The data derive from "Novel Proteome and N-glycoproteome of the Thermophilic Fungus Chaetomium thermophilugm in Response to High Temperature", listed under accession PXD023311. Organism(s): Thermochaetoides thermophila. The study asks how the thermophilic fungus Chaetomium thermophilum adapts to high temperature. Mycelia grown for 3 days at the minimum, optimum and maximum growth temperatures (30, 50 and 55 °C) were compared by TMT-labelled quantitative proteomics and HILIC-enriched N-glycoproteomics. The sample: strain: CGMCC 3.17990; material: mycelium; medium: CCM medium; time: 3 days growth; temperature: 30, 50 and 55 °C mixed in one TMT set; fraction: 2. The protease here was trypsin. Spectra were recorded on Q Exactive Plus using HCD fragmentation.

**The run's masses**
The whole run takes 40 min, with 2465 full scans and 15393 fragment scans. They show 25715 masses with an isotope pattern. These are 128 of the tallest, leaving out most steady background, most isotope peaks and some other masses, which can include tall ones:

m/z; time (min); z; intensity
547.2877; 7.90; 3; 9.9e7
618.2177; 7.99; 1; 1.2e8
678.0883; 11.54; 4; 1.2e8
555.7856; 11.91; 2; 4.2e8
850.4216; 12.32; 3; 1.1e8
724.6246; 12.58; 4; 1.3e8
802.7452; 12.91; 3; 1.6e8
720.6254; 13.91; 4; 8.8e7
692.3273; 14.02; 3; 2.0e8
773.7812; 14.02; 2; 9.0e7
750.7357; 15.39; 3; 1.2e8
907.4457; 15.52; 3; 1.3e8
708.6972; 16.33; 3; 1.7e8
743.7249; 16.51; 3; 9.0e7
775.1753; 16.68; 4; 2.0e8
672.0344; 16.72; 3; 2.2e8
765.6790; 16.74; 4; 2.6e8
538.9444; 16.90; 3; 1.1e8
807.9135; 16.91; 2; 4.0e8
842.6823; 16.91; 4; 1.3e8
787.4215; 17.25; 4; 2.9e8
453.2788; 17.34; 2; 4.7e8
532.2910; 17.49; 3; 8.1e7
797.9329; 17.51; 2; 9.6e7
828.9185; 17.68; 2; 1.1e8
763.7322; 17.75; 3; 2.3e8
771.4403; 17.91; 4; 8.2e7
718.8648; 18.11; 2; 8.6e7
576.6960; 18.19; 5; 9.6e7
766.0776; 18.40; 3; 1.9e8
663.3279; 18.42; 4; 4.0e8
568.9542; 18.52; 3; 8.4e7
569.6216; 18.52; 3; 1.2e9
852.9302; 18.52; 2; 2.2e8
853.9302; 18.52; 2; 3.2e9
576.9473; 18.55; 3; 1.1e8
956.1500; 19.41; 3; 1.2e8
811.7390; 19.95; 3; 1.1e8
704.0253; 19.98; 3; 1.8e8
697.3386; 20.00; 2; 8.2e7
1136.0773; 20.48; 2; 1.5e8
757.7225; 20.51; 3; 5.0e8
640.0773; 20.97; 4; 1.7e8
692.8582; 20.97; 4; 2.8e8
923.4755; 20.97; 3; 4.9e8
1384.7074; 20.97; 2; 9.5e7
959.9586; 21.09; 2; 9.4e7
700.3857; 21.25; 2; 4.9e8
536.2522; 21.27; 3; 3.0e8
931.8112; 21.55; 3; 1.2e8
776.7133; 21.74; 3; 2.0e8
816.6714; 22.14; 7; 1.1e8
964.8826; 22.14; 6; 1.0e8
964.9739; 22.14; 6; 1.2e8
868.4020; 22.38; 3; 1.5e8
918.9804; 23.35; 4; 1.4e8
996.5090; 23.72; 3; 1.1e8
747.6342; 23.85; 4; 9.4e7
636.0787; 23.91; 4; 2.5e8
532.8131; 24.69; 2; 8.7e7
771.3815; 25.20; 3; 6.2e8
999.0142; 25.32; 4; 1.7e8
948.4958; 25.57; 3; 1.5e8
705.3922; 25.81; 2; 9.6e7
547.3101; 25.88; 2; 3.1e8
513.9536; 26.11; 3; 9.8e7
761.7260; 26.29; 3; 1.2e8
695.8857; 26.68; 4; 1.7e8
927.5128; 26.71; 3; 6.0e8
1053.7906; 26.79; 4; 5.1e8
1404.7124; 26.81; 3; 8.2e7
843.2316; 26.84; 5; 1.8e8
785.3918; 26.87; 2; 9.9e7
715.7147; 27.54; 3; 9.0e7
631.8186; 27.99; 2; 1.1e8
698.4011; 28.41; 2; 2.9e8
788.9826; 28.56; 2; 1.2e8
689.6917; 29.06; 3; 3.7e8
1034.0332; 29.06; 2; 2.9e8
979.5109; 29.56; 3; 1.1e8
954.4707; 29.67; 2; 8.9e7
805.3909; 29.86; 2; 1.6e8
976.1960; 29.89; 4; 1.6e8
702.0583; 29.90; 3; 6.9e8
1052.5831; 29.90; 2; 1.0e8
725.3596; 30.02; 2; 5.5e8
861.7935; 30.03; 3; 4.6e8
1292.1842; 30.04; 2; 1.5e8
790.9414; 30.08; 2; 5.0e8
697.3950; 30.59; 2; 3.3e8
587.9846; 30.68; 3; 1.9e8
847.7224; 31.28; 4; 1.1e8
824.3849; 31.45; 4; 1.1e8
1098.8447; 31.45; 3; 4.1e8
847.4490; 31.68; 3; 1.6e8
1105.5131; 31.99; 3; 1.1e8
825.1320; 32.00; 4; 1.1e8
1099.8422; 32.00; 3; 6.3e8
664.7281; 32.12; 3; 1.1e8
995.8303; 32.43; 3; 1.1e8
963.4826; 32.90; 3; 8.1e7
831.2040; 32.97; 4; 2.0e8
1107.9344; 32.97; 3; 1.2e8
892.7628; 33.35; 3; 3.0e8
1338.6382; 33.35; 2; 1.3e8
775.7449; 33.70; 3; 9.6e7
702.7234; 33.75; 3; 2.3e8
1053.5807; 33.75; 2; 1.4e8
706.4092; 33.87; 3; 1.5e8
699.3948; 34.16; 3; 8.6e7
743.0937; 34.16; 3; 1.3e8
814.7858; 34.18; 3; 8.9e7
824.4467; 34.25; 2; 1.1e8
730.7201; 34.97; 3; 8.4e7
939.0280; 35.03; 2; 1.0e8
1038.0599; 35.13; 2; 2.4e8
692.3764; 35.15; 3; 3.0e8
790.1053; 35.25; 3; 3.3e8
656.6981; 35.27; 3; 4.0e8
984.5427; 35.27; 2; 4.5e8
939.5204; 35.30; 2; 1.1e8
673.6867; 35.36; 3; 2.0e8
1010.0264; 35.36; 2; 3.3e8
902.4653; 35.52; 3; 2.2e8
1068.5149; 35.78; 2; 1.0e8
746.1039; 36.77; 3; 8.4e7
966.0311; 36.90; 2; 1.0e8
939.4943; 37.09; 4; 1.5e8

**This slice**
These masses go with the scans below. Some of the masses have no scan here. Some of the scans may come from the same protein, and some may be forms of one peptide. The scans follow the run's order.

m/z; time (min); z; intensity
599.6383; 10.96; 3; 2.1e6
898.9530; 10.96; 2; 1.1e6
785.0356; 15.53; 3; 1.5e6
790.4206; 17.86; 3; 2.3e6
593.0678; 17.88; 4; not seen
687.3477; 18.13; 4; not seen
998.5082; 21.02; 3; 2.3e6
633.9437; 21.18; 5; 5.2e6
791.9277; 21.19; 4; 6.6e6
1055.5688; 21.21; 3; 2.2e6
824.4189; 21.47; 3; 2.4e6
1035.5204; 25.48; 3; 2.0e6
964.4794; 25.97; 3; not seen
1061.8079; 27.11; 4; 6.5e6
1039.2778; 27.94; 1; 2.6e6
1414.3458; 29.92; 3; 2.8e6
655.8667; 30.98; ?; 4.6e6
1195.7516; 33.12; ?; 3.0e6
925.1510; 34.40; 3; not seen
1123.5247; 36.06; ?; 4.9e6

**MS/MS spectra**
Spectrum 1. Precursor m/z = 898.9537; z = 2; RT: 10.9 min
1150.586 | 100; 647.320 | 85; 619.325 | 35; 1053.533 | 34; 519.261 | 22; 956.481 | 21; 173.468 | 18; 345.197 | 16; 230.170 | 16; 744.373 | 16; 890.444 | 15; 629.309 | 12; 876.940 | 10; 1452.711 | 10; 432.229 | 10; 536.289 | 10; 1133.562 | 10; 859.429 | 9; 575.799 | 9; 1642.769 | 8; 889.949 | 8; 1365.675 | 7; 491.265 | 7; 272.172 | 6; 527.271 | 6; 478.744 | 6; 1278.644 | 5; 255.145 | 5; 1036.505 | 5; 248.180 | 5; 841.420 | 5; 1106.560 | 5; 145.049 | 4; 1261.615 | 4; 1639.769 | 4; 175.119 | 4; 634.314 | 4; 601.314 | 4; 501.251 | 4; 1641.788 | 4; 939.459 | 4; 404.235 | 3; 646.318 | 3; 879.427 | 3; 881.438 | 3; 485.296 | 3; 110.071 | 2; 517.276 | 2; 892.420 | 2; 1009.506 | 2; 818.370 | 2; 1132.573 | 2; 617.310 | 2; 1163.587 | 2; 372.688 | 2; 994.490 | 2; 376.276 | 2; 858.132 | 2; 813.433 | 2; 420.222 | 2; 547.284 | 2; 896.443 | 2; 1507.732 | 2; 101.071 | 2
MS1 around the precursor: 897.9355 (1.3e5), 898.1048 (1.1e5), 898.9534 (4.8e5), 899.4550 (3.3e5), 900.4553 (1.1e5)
Annotated peaks: imm Q = 101.071 | y1 = 175.119 | whole tag = 230.170 | y2-NH3 = 255.145 | y2 = 272.172 | b1 = 345.197 | y7-H2O^2 = 372.688 | a2 = 404.235 | int QPPP = 420.222 | b2 = 432.229 | y9^2 = 478.744 | a3 = 491.265 | b3-H2O = 501.251 | int PPPPQ = 517.276 | b3 = 519.261 | y10^2 = 527.271 | y5 = 547.284 | y11^2 = 575.799 | a4 = 619.325 | b4-H2O = 629.309 | y6 = 634.314 | b4 = 647.320 | b5 = 744.373 | a6 = 813.433 | b6 = 841.420 | y8 = 859.429 | parent-H2O^2 = 889.949 | parent-NH3^2 = 890.444 | y9-NH3 = 939.459 | y9 = 956.481 | y10-NH3 = 1036.505 | y10 = 1053.533 | y11-H2O = 1132.573 | y11-NH3 = 1133.562 | y11 = 1150.586 | b9 = 1163.587 | y12-NH3 = 1261.615 | y12 = 1278.644 | y13 = 1365.675 | y14 = 1452.711 | b13-H2O = 1507.732
Possible identities:
  (+229.16)-DSSQPPPPQSSSTPR | near certain, 99%

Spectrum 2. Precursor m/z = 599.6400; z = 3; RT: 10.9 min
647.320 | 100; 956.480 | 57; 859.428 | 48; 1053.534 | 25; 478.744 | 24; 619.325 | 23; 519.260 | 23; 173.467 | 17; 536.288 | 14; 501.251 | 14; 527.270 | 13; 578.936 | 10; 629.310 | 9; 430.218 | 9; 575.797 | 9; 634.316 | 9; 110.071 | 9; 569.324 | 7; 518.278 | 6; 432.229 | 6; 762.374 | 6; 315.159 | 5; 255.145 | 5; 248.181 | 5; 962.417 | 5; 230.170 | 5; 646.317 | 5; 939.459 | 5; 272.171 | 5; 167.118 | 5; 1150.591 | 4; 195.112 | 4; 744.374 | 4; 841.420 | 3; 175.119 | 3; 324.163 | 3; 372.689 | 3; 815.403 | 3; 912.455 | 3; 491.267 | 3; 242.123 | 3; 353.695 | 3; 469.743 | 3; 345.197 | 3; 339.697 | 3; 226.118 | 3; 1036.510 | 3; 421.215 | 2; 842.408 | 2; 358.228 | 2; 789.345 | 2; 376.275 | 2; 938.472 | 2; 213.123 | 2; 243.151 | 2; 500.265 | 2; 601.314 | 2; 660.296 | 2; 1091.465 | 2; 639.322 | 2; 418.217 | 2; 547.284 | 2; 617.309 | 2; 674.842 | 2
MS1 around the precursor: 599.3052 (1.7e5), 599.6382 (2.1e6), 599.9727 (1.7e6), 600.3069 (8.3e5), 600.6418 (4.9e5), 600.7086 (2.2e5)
Same neutral mass as scan 1, in a different charge state and at about the same time. Shared peaks include scan 1's y6, y8, y9, y9^2, y10, y10^2, y11 and y11^2.
Annotated peaks: int PP-CO = 167.118 | y1 = 175.119 | int PP = 195.112 | int QP = 226.118 | whole tag = 230.170 | y2-NH3 = 255.145 | y2 = 272.171 | b1 = 345.197 | y7-H2O^2 = 372.689 | y8-H2O^2 = 421.215 | y8^2 = 430.218 | b2 = 432.229 | y9-H2O^2 = 469.743 | y9^2 = 478.744 | a3 = 491.267 | b3-H2O = 501.251 | b3 = 519.260 | y10^2 = 527.270 | y5 = 547.284 | y11^2 = 575.797 | a4 = 619.325 | b4-H2O = 629.310 | y6 = 634.316 | b4 = 647.320 | b5 = 744.374 | y7 = 762.374 | b6 = 841.420 | y8-NH3 = 842.408 | y8 = 859.428 | b7 = 938.472 | y9-NH3 = 939.459 | y9 = 956.480 | y10-NH3 = 1036.510 | y10 = 1053.534 | y11 = 1150.591
Possible identities:
  (+229.16)-DSSQPPPPQSSSTPR | near certain, 99%

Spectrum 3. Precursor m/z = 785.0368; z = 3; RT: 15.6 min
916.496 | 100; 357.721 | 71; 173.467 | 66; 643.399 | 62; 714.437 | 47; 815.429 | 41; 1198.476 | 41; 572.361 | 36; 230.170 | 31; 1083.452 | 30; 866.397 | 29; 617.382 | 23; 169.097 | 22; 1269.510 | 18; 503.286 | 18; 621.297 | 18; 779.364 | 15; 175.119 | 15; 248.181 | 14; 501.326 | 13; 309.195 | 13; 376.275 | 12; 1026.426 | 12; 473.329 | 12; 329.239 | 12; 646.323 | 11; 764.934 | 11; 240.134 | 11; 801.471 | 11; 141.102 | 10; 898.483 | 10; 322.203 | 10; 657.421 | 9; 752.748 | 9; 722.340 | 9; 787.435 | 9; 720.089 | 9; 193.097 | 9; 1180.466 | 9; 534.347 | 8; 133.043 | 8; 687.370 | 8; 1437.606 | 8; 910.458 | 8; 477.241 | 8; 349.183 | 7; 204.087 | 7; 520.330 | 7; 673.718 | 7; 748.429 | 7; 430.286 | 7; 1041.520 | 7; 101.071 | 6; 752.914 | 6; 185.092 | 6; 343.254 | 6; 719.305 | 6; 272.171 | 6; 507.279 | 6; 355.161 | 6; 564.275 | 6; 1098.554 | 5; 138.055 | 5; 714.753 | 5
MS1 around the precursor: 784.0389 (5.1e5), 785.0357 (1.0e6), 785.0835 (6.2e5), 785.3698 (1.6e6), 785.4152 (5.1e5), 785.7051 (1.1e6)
Annotated peaks: imm C(cam) = 133.043 | int PA-CO = 141.102 | int PA = 169.097 | y1 = 175.119 | whole tag = 230.170 | int PAA = 240.134 | b1 = 329.239 | y3 = 349.183 | int DPAA = 355.161 | b2 = 430.286 | a3 = 473.329 | y5 = 477.241 | b3 = 501.326 | y6 = 564.275 | b4 = 572.361 | y7 = 621.297 | b5 = 643.399 | b6 = 714.437 | y16^2 = 719.305 | y8 = 722.340 | y9 = 779.364 | b7 = 801.471 | y10 = 866.397 | b8-H2O = 898.483 | b8 = 916.496 | y11 = 1026.426 | y12 = 1083.452 | y13-H2O = 1180.466 | y13 = 1198.476 | y14 = 1269.510 | y16 = 1437.606
Possible identities:
  (+229.16)-VTAAAASDPAAN(+0.98)GC(+57.02)SGTGSGASSR | near certain, 99%

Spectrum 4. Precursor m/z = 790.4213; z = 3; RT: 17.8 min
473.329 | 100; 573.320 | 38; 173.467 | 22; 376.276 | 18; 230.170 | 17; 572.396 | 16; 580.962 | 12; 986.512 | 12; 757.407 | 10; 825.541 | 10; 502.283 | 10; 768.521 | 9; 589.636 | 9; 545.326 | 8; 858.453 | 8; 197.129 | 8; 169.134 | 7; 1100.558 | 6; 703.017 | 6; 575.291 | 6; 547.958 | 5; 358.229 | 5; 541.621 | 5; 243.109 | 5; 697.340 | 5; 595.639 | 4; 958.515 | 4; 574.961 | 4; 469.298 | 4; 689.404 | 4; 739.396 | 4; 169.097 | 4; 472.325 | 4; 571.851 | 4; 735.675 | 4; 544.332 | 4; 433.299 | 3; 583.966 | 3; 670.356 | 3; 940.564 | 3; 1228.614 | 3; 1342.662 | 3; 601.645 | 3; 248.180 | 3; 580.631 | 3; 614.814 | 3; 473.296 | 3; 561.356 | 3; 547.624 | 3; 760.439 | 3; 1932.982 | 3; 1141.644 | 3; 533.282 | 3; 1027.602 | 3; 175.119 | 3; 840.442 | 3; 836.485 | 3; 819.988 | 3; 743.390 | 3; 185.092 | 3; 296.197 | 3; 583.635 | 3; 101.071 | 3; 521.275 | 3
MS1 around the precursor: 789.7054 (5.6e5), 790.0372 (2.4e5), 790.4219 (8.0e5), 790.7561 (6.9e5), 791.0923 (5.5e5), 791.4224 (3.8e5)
Annotated peaks: imm Q = 101.071 | int AP = 169.097 | int PV-CO = 169.134 | int PS = 185.092 | int PV = 197.129 | whole tag = 230.170 | int QN = 243.109 | int PVV = 296.197 | b1 = 358.229 | y1 = 376.276 | y2 = 473.329 | b3 = 502.283 | a4 = 545.326 | y3 = 572.396 | b4 = 573.320 | b6-H2O = 739.396 | b6 = 757.407 | y5 = 768.521 | y6 = 825.541 | b7-H2O = 840.442 | b7 = 858.453 | y7 = 940.564 | a8 = 958.515 | b8 = 986.512 | y8 = 1027.602 | b9 = 1100.558 | y9 = 1141.644 | b10 = 1228.614 | b11 = 1342.662
Possible identities:
  (+229.16)-QGSAPSTQNQNSN(+0.98)GPVVPK(+229.16) | near certain, 99%

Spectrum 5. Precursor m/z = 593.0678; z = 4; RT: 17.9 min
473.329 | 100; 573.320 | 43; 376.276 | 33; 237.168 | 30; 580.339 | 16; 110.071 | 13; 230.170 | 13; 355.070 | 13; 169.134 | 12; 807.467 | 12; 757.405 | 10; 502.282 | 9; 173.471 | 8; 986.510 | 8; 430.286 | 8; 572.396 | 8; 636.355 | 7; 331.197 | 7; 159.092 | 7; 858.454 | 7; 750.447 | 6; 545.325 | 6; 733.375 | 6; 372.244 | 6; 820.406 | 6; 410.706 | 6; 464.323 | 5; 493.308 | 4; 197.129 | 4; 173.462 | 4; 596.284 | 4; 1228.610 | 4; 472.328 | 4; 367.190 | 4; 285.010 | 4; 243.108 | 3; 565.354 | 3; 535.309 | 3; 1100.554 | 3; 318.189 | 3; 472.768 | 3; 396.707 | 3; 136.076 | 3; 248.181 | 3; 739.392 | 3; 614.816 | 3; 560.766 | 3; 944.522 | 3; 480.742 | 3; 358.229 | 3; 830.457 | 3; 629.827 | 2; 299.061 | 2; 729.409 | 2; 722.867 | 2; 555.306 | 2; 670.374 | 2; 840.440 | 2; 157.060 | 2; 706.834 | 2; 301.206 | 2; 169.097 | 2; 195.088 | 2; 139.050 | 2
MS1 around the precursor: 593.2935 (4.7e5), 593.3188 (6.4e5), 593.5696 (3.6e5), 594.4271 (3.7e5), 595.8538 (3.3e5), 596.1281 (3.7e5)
Same neutral mass as scan 4, in a different charge state and at about the same time. Shared peaks include that scan's b6, b7, b8, b9, b10, y1, y2 and y3.
Annotated peaks: int AP = 169.097 | int PV-CO = 169.134 | int PV = 197.129 | whole tag = 230.170 | y2^2 = 237.168 | int QN = 243.108 | b1 = 358.229 | y1 = 376.276 | y2 = 473.329 | b3 = 502.282 | a4 = 545.325 | b4-H2O = 555.306 | y3 = 572.396 | b4 = 573.320 | b5 = 670.374 | a6 = 729.409 | b6-H2O = 739.392 | b6 = 757.405 | a7 = 830.457 | b7-H2O = 840.440 | b7 = 858.454 | b8 = 986.510 | b9 = 1100.554 | b10 = 1228.610
Possible identities:
  (+229.16)-QGSAPSTQNQNSN(+0.98)GPVVPK(+229.16) | likely, 75%
  (+229.16)-QGSAPSTQNQN(+0.98)SNGPVVPK(+229.16) | long shot, 10%

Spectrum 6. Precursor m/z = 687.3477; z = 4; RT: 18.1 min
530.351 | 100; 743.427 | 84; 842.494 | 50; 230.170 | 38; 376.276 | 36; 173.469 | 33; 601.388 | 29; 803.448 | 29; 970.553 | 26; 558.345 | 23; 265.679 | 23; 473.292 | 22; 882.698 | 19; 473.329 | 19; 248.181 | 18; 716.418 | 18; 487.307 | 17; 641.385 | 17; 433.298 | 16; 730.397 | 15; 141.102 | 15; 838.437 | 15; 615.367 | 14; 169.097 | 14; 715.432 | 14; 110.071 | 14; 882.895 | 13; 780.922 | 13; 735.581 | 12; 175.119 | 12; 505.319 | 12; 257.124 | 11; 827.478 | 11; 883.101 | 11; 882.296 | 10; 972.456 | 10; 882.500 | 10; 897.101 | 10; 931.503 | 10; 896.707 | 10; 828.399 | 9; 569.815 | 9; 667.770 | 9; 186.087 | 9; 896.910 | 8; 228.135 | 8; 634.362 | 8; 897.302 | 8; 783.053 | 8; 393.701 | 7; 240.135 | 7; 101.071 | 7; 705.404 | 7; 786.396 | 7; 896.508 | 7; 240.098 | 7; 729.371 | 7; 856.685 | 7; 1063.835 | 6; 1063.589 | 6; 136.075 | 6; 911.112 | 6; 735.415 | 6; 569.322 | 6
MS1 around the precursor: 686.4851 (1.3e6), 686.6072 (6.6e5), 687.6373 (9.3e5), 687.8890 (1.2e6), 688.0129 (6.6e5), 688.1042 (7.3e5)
Annotated peaks: imm Q = 101.071 | y1 = 175.119 | whole tag = 230.170 | b5 = 729.371 | y11^2 = 730.397 | y12^2 = 780.922 | b6 = 786.396 | y13^2 = 838.437 | b8 = 972.456
Possible identities:
  (+229.16)-GQEGQGADVDTPTK(+229.16)EQAMAAQR | very likely, 90%

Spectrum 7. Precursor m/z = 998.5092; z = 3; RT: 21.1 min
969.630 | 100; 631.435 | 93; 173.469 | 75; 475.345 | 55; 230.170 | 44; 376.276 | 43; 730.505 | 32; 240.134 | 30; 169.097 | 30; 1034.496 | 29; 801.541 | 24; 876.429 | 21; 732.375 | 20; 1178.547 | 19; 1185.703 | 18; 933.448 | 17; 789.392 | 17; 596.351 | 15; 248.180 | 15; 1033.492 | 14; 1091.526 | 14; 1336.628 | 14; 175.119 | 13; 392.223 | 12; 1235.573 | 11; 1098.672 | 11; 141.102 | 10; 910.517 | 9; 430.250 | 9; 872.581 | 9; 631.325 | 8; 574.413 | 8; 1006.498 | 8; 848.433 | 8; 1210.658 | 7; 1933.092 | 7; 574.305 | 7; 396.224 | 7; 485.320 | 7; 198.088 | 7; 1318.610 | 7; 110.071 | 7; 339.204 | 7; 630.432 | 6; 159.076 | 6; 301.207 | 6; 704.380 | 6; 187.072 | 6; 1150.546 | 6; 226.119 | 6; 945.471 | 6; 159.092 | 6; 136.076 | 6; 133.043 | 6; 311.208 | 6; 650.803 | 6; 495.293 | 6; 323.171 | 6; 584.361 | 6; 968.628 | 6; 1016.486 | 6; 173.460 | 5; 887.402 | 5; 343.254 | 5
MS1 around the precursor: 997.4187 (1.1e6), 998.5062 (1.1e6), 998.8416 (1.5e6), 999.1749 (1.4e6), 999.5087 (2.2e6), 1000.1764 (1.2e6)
Annotated peaks: int PA-CO = 141.102 | int GT = 159.076 | int PA = 169.097 | int EG = 187.072 | whole tag = 230.170 | int PAA = 240.134 | b1 = 301.207 | int PAAV = 339.204 | y1 = 376.276 | int PAAVG = 396.224 | b2 = 430.250 | y2 = 475.345 | y8^2 = 485.320 | int PAAVGV = 495.293 | b4 = 574.305 | y3 = 574.413 | b5 = 631.325 | y4 = 631.435 | a6 = 704.380 | y5 = 730.505 | b6 = 732.375 | b7 = 789.392 | y6 = 801.541 | a8 = 848.433 | y7 = 872.581 | b8 = 876.429 | b9 = 933.448 | y8 = 969.630 | a10 = 1006.498 | b10-H2O = 1016.486 | b10 = 1034.496 | b11 = 1091.526 | y9 = 1098.672 | b12 = 1178.547 | y10 = 1185.703 | b13 = 1235.573 | b14-H2O = 1318.610 | b14 = 1336.628
Possible identities:
  (+229.16)-AEGSGTGSGTGSGTGTGEGASEPAAVGVVK(+229.16) | near certain, 99%

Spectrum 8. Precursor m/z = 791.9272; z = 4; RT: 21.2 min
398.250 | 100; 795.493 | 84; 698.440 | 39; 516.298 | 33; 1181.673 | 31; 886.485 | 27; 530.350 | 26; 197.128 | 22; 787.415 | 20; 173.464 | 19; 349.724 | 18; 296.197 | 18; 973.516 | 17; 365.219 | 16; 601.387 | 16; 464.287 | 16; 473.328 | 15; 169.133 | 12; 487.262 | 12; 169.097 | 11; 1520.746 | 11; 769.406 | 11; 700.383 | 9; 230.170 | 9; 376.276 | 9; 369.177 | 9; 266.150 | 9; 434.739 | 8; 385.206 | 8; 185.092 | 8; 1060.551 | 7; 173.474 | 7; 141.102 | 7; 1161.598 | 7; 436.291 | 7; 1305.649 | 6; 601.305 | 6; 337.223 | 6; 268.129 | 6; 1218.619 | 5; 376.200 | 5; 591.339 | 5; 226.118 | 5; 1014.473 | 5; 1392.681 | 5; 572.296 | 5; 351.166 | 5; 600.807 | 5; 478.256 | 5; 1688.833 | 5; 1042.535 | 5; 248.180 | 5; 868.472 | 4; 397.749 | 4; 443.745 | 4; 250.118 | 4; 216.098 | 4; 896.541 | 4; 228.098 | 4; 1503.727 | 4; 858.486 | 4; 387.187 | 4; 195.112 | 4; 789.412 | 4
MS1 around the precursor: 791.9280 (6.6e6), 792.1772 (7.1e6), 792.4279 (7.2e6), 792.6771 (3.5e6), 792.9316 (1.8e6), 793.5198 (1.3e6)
Annotated peaks: int PA-CO = 141.102 | int PA = 169.097 | int PV-CO = 169.133 | int PS = 185.092 | int PP = 195.112 | int PV = 197.128 | int SQ = 216.098 | int QP = 226.118 | whole tag = 230.170 | int PAP = 266.150 | int PVV = 296.197 | y5^2 = 349.724 | int PAPV = 365.219 | y1 = 376.276 | int VPST = 385.206 | int PSTT = 387.187 | y6^2 = 398.250 | int PAPVV = 464.287 | y2 = 473.328 | b3 = 516.298 | y3 = 530.350 | y10^2 = 591.339 | y4 = 601.387 | y5 = 698.440 | b5 = 700.383 | b6-H2O = 769.406 | b6 = 787.415 | y6 = 795.493 | a7 = 858.486 | b7-H2O = 868.472 | b7 = 886.485 | y7 = 896.541 | b8 = 973.516 | b9-H2O = 1042.535 | b9 = 1060.551 | b10 = 1161.598 | y10 = 1181.673 | b11 = 1218.619 | b12 = 1305.649 | b13 = 1392.681 | b14 = 1520.746 | b16 = 1688.833
Possible identities:
  (+229.16)-ASQPSSVSSTGSSQPAPVVPSTTPPAGPK(+229.16) | near certain, 99%

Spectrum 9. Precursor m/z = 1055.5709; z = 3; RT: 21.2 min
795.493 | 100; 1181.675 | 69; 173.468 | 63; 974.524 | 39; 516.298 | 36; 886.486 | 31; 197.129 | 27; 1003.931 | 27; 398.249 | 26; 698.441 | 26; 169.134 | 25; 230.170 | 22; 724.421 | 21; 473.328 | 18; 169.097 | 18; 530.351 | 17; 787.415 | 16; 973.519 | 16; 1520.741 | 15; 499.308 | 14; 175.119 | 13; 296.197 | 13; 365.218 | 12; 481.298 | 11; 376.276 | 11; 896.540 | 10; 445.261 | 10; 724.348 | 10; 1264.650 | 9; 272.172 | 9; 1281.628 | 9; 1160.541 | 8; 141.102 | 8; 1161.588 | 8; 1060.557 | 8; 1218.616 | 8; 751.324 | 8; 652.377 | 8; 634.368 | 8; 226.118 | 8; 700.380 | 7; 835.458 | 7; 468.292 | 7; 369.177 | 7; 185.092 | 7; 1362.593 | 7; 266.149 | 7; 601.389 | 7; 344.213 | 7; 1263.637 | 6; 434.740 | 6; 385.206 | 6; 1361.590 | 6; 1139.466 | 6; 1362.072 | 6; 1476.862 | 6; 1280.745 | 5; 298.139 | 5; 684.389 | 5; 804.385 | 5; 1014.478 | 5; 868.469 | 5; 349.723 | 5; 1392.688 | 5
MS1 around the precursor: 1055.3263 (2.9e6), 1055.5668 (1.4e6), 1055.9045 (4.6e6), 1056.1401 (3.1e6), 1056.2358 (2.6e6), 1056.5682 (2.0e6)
The same neutral mass as scan 8, in a different charge state and at about the same time. The peaks in common include scan 8's y3, y4, y5, y5^2, y6, y6^2, y7 and y10.
Annotated peaks: int PA-CO = 141.102 | int PA = 169.097 | int PV-CO = 169.134 | int PS = 185.092 | int PV = 197.129 | int QP = 226.118 | whole tag = 230.170 | int PAP = 266.149 | int PVV = 296.197 | y5^2 = 349.723 | int PAPV = 365.218 | y1 = 376.276 | int VPST = 385.206 | y6^2 = 398.249 | y2 = 473.328 | b3 = 516.298 | y3 = 530.351 | y4 = 601.389 | y5 = 698.441 | b5 = 700.380 | b6 = 787.415 | y6 = 795.493 | b7-H2O = 868.469 | b7 = 886.486 | y7 = 896.540 | b8 = 973.519 | b9 = 1060.557 | b10 = 1161.588 | y10 = 1181.675 | b11 = 1218.616 | y11 = 1280.745 | b13 = 1392.688 | y13 = 1476.862 | b14 = 1520.741
Possible identities:
  (+229.16)-ASQPSSVSSTGSSQPAPVVPSTTPPAGPK(+229.16) | near certain, 99%

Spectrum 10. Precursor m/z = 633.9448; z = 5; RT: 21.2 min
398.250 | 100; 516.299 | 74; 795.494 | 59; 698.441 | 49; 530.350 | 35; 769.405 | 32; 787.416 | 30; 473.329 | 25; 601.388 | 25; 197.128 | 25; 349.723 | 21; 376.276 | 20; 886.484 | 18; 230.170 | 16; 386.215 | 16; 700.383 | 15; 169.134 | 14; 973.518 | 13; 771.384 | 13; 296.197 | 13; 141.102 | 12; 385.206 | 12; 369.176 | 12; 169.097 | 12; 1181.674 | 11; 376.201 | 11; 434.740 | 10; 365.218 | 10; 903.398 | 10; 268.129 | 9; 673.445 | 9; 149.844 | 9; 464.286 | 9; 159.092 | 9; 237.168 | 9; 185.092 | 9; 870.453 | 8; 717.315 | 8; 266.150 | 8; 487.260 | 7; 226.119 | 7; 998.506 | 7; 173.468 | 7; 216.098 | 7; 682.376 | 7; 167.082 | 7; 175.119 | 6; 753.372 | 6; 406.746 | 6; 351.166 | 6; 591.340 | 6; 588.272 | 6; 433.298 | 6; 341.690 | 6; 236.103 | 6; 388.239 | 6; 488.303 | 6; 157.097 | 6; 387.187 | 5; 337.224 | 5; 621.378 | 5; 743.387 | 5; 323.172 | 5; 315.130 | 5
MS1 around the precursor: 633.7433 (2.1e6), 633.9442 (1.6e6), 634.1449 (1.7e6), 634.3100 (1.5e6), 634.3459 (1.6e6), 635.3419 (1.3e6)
Annotated peaks: int PA-CO = 141.102 | int PS-CO = 157.097 | int PS-H2O = 167.082 | int PA = 169.097 | int PV-CO = 169.134 | int PS = 185.092 | int PV = 197.128 | int SQ = 216.098 | int QP = 226.119 | whole tag = 230.170 | y2^2 = 237.168 | int PAP = 266.150 | int PVV = 296.197 | int PPAG = 323.172 | y5^2 = 349.723 | int PAPV = 365.218 | y1 = 376.276 | int VPST = 385.206 | int PSTT = 387.187 | b2 = 388.239 | y6^2 = 398.250 | int PAPVV = 464.286 | y2 = 473.329 | a3 = 488.303 | b3 = 516.299 | y3 = 530.350 | y10^2 = 591.340 | y4 = 601.388 | b5-H2O = 682.376 | y5 = 698.441 | b5 = 700.383 | b6-H2O = 769.405 | b6 = 787.416 | y6 = 795.494 | b7 = 886.484 | b8 = 973.518 | y10 = 1181.674
Possible identities:
  (+229.16)-ASQPSSVSSTGSSQPAPVVPSTTPPAGPK(+229.16) via the M+1 peak | very likely, 90%

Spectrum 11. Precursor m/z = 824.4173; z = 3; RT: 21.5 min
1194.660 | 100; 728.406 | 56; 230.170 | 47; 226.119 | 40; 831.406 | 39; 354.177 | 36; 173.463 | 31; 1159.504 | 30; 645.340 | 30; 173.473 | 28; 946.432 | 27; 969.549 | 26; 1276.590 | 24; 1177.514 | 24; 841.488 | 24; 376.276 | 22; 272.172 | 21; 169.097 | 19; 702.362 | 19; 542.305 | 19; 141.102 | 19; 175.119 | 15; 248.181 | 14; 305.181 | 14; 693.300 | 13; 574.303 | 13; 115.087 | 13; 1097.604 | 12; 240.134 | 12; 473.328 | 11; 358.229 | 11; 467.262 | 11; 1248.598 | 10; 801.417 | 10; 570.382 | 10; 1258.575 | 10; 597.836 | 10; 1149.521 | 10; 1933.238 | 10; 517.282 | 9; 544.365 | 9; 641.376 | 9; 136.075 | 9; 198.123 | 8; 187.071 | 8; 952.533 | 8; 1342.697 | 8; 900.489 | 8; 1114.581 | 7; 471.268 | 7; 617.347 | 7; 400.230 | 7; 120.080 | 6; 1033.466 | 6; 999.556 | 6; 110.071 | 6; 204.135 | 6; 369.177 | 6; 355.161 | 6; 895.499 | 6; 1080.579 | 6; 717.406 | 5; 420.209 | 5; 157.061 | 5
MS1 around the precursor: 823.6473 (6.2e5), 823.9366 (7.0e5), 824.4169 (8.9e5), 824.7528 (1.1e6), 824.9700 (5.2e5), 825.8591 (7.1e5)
Annotated peaks: y1 = 175.119 | int GE = 187.071 | int PQ-CO = 198.123 | int PQ = 226.119 | whole tag = 230.170 | y2 = 272.172 | int PQQ = 354.177 | y3 = 400.230 | int PQQI = 467.262 | y4 = 471.268 | b3 = 517.282 | y5 = 542.305 | b4 = 574.303 | y11^2 = 597.836 | a5 = 617.347 | y6 = 641.376 | b5 = 645.340 | b6 = 702.362 | y7 = 728.406 | b7 = 831.406 | y8 = 841.488 | b8 = 946.432 | y9 = 969.549 | b9 = 1033.466 | y10-NH3 = 1080.579 | y10 = 1097.604 | a11 = 1149.521 | b11-H2O = 1159.504 | b11 = 1177.514 | y11 = 1194.660 | a12 = 1248.598 | b12-H2O = 1258.575 | b12 = 1276.590
Possible identities:
  (+229.16)-EASGAGEN(+0.98)SGSVPQQISVAAQPR via the M+1 peak | very likely, 90%

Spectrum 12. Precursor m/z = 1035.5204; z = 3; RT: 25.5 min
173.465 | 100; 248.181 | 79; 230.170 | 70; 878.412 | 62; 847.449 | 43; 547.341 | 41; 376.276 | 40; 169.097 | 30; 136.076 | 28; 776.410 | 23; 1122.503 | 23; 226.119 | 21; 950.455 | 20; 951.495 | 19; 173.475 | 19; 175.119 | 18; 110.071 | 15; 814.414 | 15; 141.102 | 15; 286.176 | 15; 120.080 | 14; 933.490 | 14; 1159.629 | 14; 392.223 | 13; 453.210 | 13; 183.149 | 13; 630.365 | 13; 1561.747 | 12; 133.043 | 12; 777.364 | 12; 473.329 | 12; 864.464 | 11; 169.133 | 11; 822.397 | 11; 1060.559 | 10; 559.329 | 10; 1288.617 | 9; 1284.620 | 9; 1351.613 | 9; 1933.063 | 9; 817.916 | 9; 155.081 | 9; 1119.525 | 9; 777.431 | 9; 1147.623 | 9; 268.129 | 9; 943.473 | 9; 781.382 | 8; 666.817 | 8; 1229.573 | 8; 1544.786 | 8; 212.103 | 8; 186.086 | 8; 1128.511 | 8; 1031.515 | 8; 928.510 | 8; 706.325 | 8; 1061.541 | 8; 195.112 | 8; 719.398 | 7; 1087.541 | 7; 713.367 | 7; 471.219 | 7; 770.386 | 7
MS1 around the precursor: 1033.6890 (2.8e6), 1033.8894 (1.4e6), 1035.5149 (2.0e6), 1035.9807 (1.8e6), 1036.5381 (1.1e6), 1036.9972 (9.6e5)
Annotated peaks: int AGG = 186.086 | whole tag = 230.170 | y1 = 376.276 | int PGSQT = 471.219 | y3 = 547.341 | b4 = 706.325 | b5-CH4SO = 713.367 | y6 = 776.410 | b5 = 777.364 | b6-CH4SO = 814.414 | y7 = 847.449 | b6 = 878.412 | y9 = 1060.559 | b9 = 1119.525 | y10 = 1159.629 | b10-H2O = 1229.573 | b11-CH4SO = 1284.620 | y15 = 1544.786
Possible identities:
  (+229.16)-M(+15.99)AEEATPGSQTLVGN(+0.98)GGVVNVAGGN(+0.98)GNK(+229.16) | likely, 75%

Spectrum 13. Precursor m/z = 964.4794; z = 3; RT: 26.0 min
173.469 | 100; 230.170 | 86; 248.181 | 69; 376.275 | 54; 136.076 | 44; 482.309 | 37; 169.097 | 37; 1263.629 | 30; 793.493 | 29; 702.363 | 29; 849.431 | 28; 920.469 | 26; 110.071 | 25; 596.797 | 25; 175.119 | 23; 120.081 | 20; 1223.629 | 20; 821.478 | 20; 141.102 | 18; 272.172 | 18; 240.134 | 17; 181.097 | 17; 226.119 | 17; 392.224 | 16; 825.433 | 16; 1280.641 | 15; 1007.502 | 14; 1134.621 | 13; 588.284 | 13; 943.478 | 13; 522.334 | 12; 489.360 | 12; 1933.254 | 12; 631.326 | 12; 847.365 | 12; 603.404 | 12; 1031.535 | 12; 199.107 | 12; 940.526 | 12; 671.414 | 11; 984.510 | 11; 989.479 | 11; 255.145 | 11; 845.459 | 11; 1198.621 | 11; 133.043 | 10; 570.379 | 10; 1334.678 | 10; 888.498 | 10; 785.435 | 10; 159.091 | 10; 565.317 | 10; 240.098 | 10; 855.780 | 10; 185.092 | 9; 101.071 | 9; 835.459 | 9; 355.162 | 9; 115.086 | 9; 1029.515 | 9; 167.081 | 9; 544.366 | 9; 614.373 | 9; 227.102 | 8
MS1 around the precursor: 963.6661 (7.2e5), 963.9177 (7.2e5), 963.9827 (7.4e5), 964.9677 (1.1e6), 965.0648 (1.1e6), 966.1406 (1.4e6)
Annotated peaks: imm Q = 101.071 | imm F = 120.081 | y1 = 175.119 | whole tag = 230.170 | y2-NH3 = 255.145 | y2 = 272.172 | y4 = 482.309 | b5 = 631.326 | b6 = 702.363 | y7 = 793.493 | b7 = 849.431 | b8 = 920.469 | y8 = 940.526 | b9 = 1007.502 | y12-CH4SO = 1134.621 | y12 = 1198.621 | b12 = 1263.629
Possible identities:
  (+229.16)-GTGGEAFASQGAAGSGSAGGGSM(+15.99)PTIPIPR | very likely, 90%

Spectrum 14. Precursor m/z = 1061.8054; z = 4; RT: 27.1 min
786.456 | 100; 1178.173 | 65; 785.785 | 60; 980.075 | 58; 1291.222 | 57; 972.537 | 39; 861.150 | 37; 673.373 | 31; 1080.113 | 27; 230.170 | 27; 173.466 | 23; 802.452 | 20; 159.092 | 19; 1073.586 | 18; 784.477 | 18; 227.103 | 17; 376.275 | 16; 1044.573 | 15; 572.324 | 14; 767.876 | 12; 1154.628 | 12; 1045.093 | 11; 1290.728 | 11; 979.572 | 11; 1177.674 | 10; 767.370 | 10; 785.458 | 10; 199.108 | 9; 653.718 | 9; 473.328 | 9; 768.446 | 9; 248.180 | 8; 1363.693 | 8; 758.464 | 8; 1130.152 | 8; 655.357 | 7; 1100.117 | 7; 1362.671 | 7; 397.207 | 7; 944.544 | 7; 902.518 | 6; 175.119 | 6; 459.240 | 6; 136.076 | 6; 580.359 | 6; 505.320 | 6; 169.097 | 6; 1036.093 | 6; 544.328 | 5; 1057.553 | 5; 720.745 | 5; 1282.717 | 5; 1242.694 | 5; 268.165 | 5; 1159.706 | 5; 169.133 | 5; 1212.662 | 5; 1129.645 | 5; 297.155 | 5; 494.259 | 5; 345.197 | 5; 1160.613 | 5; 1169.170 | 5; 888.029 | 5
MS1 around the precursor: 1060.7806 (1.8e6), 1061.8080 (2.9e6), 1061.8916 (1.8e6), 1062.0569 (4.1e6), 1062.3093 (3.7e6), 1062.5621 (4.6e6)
Annotated peaks: imm W = 159.092 | int PA = 169.097 | int EP-CO = 199.108 | int EP = 227.103 | whole tag = 230.170 | int PVA = 268.165 | b1 = 345.197 | y1 = 376.275 | int EPVA = 397.207 | b2 = 459.240 | int PEPVA = 494.259 | y2 = 505.320 | a3 = 544.328 | b3 = 572.324 | y6^2 = 580.359 | y11^3 = 653.718 | b4-H2O = 655.357 | b4 = 673.373 | a5 = 758.464 | b5-H2O = 768.446 | y15^3 = 785.785 | b5 = 786.456 | y5 = 802.452 | y17^3 = 861.150 | y9^2 = 888.029 | a6 = 944.544 | b6 = 972.537 | y11^2 = 980.075 | y23^3 = 1057.553 | b7 = 1073.586 | y13^2 = 1080.113 | y14^2 = 1129.645 | y14^2+i = 1130.152 | y6 = 1159.706 | b8 = 1160.613 | y15-H2O^2 = 1169.170 | y15^2 = 1178.173 | y16^2 = 1242.694 | y17-NH3^2 = 1282.717 | y17^2 = 1291.222 | b10 = 1362.671
Possible identities:
  (+229.16)-DNLTLWTSSDNGEPEPVAEPSK(+229.16)EEK(+229.16)PAEEK(+229.16) via the M+1 peak | toss-up, 50%
  (+229.16)-DNLTLWTSSDN(+0.98)GEPEPVAEPSK(+229.16)EEK(+229.16)PAEEK(+229.16) | toss-up, 50%
A deamidated peptide is hard to tell from a heavier isotope of the unmodified one.

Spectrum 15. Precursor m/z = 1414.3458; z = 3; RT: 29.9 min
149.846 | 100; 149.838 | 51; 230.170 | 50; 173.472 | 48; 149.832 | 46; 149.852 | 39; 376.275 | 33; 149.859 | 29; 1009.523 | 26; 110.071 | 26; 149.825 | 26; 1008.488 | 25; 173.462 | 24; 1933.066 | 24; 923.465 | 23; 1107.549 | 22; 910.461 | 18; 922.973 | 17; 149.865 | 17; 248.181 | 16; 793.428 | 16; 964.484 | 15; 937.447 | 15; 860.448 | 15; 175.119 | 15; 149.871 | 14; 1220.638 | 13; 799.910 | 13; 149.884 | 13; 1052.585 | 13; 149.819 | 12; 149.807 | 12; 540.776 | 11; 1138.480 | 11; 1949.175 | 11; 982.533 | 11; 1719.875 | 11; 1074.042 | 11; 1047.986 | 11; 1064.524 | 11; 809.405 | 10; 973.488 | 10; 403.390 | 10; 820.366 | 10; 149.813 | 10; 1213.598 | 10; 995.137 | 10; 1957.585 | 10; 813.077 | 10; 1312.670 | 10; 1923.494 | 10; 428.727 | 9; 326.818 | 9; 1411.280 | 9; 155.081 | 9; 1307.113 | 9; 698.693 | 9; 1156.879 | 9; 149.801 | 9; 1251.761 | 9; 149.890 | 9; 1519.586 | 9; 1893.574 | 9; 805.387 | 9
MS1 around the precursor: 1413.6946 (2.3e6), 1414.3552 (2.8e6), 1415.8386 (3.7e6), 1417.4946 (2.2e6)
Annotated peaks: imm H = 110.071 | whole tag = 230.170 | y1 = 376.275 | y5 = 793.428 | b13-H2O^2 = 799.910 | b5-NH3 = 805.387 | b15^2 = 922.973 | b6 = 937.447 | b16-H2O^2 = 964.484 | b16^2 = 973.488 | b7 = 1008.488 | y18^2 = 1047.986 | b18-NH3^2 = 1064.524 | b8 = 1107.549 | y9 = 1213.598 | b9 = 1220.638 | y10 = 1312.670
Possible identities:
  (+229.16)-TYQAEDAVLTGTHIDTAQPGYTGSGYVTGFDQSSDK(+229.16) via the M+2 peak | toss-up, 55%
  (+229.16)-TYQAEDAVLTGTHIDTAQ(+0.98)PGYTGSGYVTGFDQSSDK(+229.16) via the M+1 peak | long shot, 35%
A deamidated peptide is hard to tell from a heavier isotope of the unmodified one.

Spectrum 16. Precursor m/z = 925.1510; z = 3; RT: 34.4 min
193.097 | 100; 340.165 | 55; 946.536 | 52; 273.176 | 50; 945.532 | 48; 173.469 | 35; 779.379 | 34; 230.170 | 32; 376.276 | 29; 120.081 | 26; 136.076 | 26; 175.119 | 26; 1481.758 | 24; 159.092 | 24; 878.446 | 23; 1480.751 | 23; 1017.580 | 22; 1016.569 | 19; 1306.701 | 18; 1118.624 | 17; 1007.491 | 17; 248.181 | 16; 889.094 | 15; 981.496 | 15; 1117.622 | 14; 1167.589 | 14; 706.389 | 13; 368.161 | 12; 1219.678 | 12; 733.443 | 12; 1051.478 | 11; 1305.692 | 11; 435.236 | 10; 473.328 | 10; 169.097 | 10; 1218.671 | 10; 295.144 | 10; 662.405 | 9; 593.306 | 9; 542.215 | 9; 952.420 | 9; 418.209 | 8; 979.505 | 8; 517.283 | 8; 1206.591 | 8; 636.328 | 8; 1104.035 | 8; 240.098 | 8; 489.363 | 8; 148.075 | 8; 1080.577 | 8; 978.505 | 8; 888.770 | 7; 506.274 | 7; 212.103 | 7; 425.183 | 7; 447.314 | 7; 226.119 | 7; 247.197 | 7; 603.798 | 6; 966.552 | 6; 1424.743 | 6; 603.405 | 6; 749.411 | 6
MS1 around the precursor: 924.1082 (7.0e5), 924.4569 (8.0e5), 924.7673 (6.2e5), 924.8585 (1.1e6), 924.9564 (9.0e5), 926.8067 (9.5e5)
Annotated peaks: imm F = 120.081 | imm Y = 136.076 | y1 = 175.119 | whole tag = 230.170 | b3 = 517.283 | b5 = 779.379 | b6 = 878.446 | y8-NH3 = 946.536 | b7 = 1007.491 | b9 = 1206.591
Possible identities:
  (+229.16)-ATDFDVEQALSSTTNANYTLIIR via the M+1 peak | likely, 80%

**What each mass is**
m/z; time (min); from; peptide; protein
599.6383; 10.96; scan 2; (+229.16)-DSSQPPPPQSSSTPR; VPS9 domain-containing protein (G0SFG5)
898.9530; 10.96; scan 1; (+229.16)-DSSQPPPPQSSSTPR; VPS9 domain-containing protein (G0SFG5)
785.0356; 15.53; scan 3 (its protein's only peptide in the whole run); (+229.16)-VTAAAASDPAAN(+0.98)GC(+57.02)SGTGSGASSR; N-acetyltransferase-like protein (G0S1V5) (rests on one peptide)
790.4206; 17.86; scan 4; (+229.16)-QGSAPSTQNQNSN(+0.98)GPVVPK(+229.16); Transcription factor SWI6 (G0SG28)
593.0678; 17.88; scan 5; (+229.16)-QGSAPSTQNQNSN(+0.98)GPVVPK(+229.16) (uncertain); Transcription factor SWI6 (G0SG28)
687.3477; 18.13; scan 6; (+229.16)-GQEGQGADVDTPTK(+229.16)EQAMAAQR; Transcription factor SWI6 (G0SG28)
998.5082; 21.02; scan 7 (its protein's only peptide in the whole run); (+229.16)-AEGSGTGSGTGSGTGTGEGASEPAAVGVVK(+229.16); AP-3 complex subunit delta (G0SGK8) (rests on one peptide)
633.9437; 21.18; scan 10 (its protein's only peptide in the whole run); (+229.16)-ASQPSSVSSTGSSQPAPVVPSTTPPAGPK(+229.16) via the M+1 peak; Uncharacterized protein (G0RXZ7) (rests on one peptide)
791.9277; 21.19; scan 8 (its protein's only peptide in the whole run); (+229.16)-ASQPSSVSSTGSSQPAPVVPSTTPPAGPK(+229.16); Uncharacterized protein (G0RXZ7) (rests on one peptide)
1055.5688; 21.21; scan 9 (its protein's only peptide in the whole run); (+229.16)-ASQPSSVSSTGSSQPAPVVPSTTPPAGPK(+229.16); Uncharacterized protein (G0RXZ7) (rests on one peptide)
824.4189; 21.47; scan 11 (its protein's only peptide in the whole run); (+229.16)-EASGAGEN(+0.98)SGSVPQQISVAAQPR via the M+1 peak; Zinc-finger domain-containing protein (G0S1V1) (rests on one peptide)
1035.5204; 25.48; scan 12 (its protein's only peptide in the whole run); (+229.16)-M(+15.99)AEEATPGSQTLVGN(+0.98)GGVVNVAGGN(+0.98)GNK(+229.16) (uncertain); Amidophosphoribosyltransferase (G0SE51), if the peptide is right (rests on one peptide)
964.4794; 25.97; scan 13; (+229.16)-GTGGEAFASQGAAGSGSAGGGSM(+15.99)PTIPIPR; VPS9 domain-containing protein (G0SFG5)
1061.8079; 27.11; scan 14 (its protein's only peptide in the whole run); (+229.16)-DNLTLWTSSDNGEPEPVAEPSK(+229.16)EEK(+229.16)PAEEK(+229.16) via the M+1 peak (uncertain); 14-3-3 domain-containing protein (G0SBN0) (rests on one peptide)
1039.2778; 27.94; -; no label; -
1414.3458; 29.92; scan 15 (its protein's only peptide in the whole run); (+229.16)-TYQAEDAVLTGTHIDTAQPGYTGSGYVTGFDQSSDK(+229.16) via the M+2 peak (uncertain); Uncharacterized protein (G0S0U0) (rests on one peptide)
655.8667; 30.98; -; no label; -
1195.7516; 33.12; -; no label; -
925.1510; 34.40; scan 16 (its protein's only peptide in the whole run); (+229.16)-ATDFDVEQALSSTTNANYTLIIR via the M+1 peak (uncertain); Uncharacterized protein (G0S0U0), if the peptide is right (rests on one peptide)
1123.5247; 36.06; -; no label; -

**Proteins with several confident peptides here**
- Scans 1, 2 and 13: 2 peptides of VPS9 domain-containing protein (CTHT_0070730, G0SFG5, Chaetomium thermophilum). These scans cover residues 151-165 and 494-523 of its 840 residues.
- Scans 4, 5 and 6: 2 peptides of Transcription factor SWI6 (CTHT_0064820, G0SG28, Chaetomium thermophilum). These scans cover residues 155-176 and 493-511 of its 824 residues.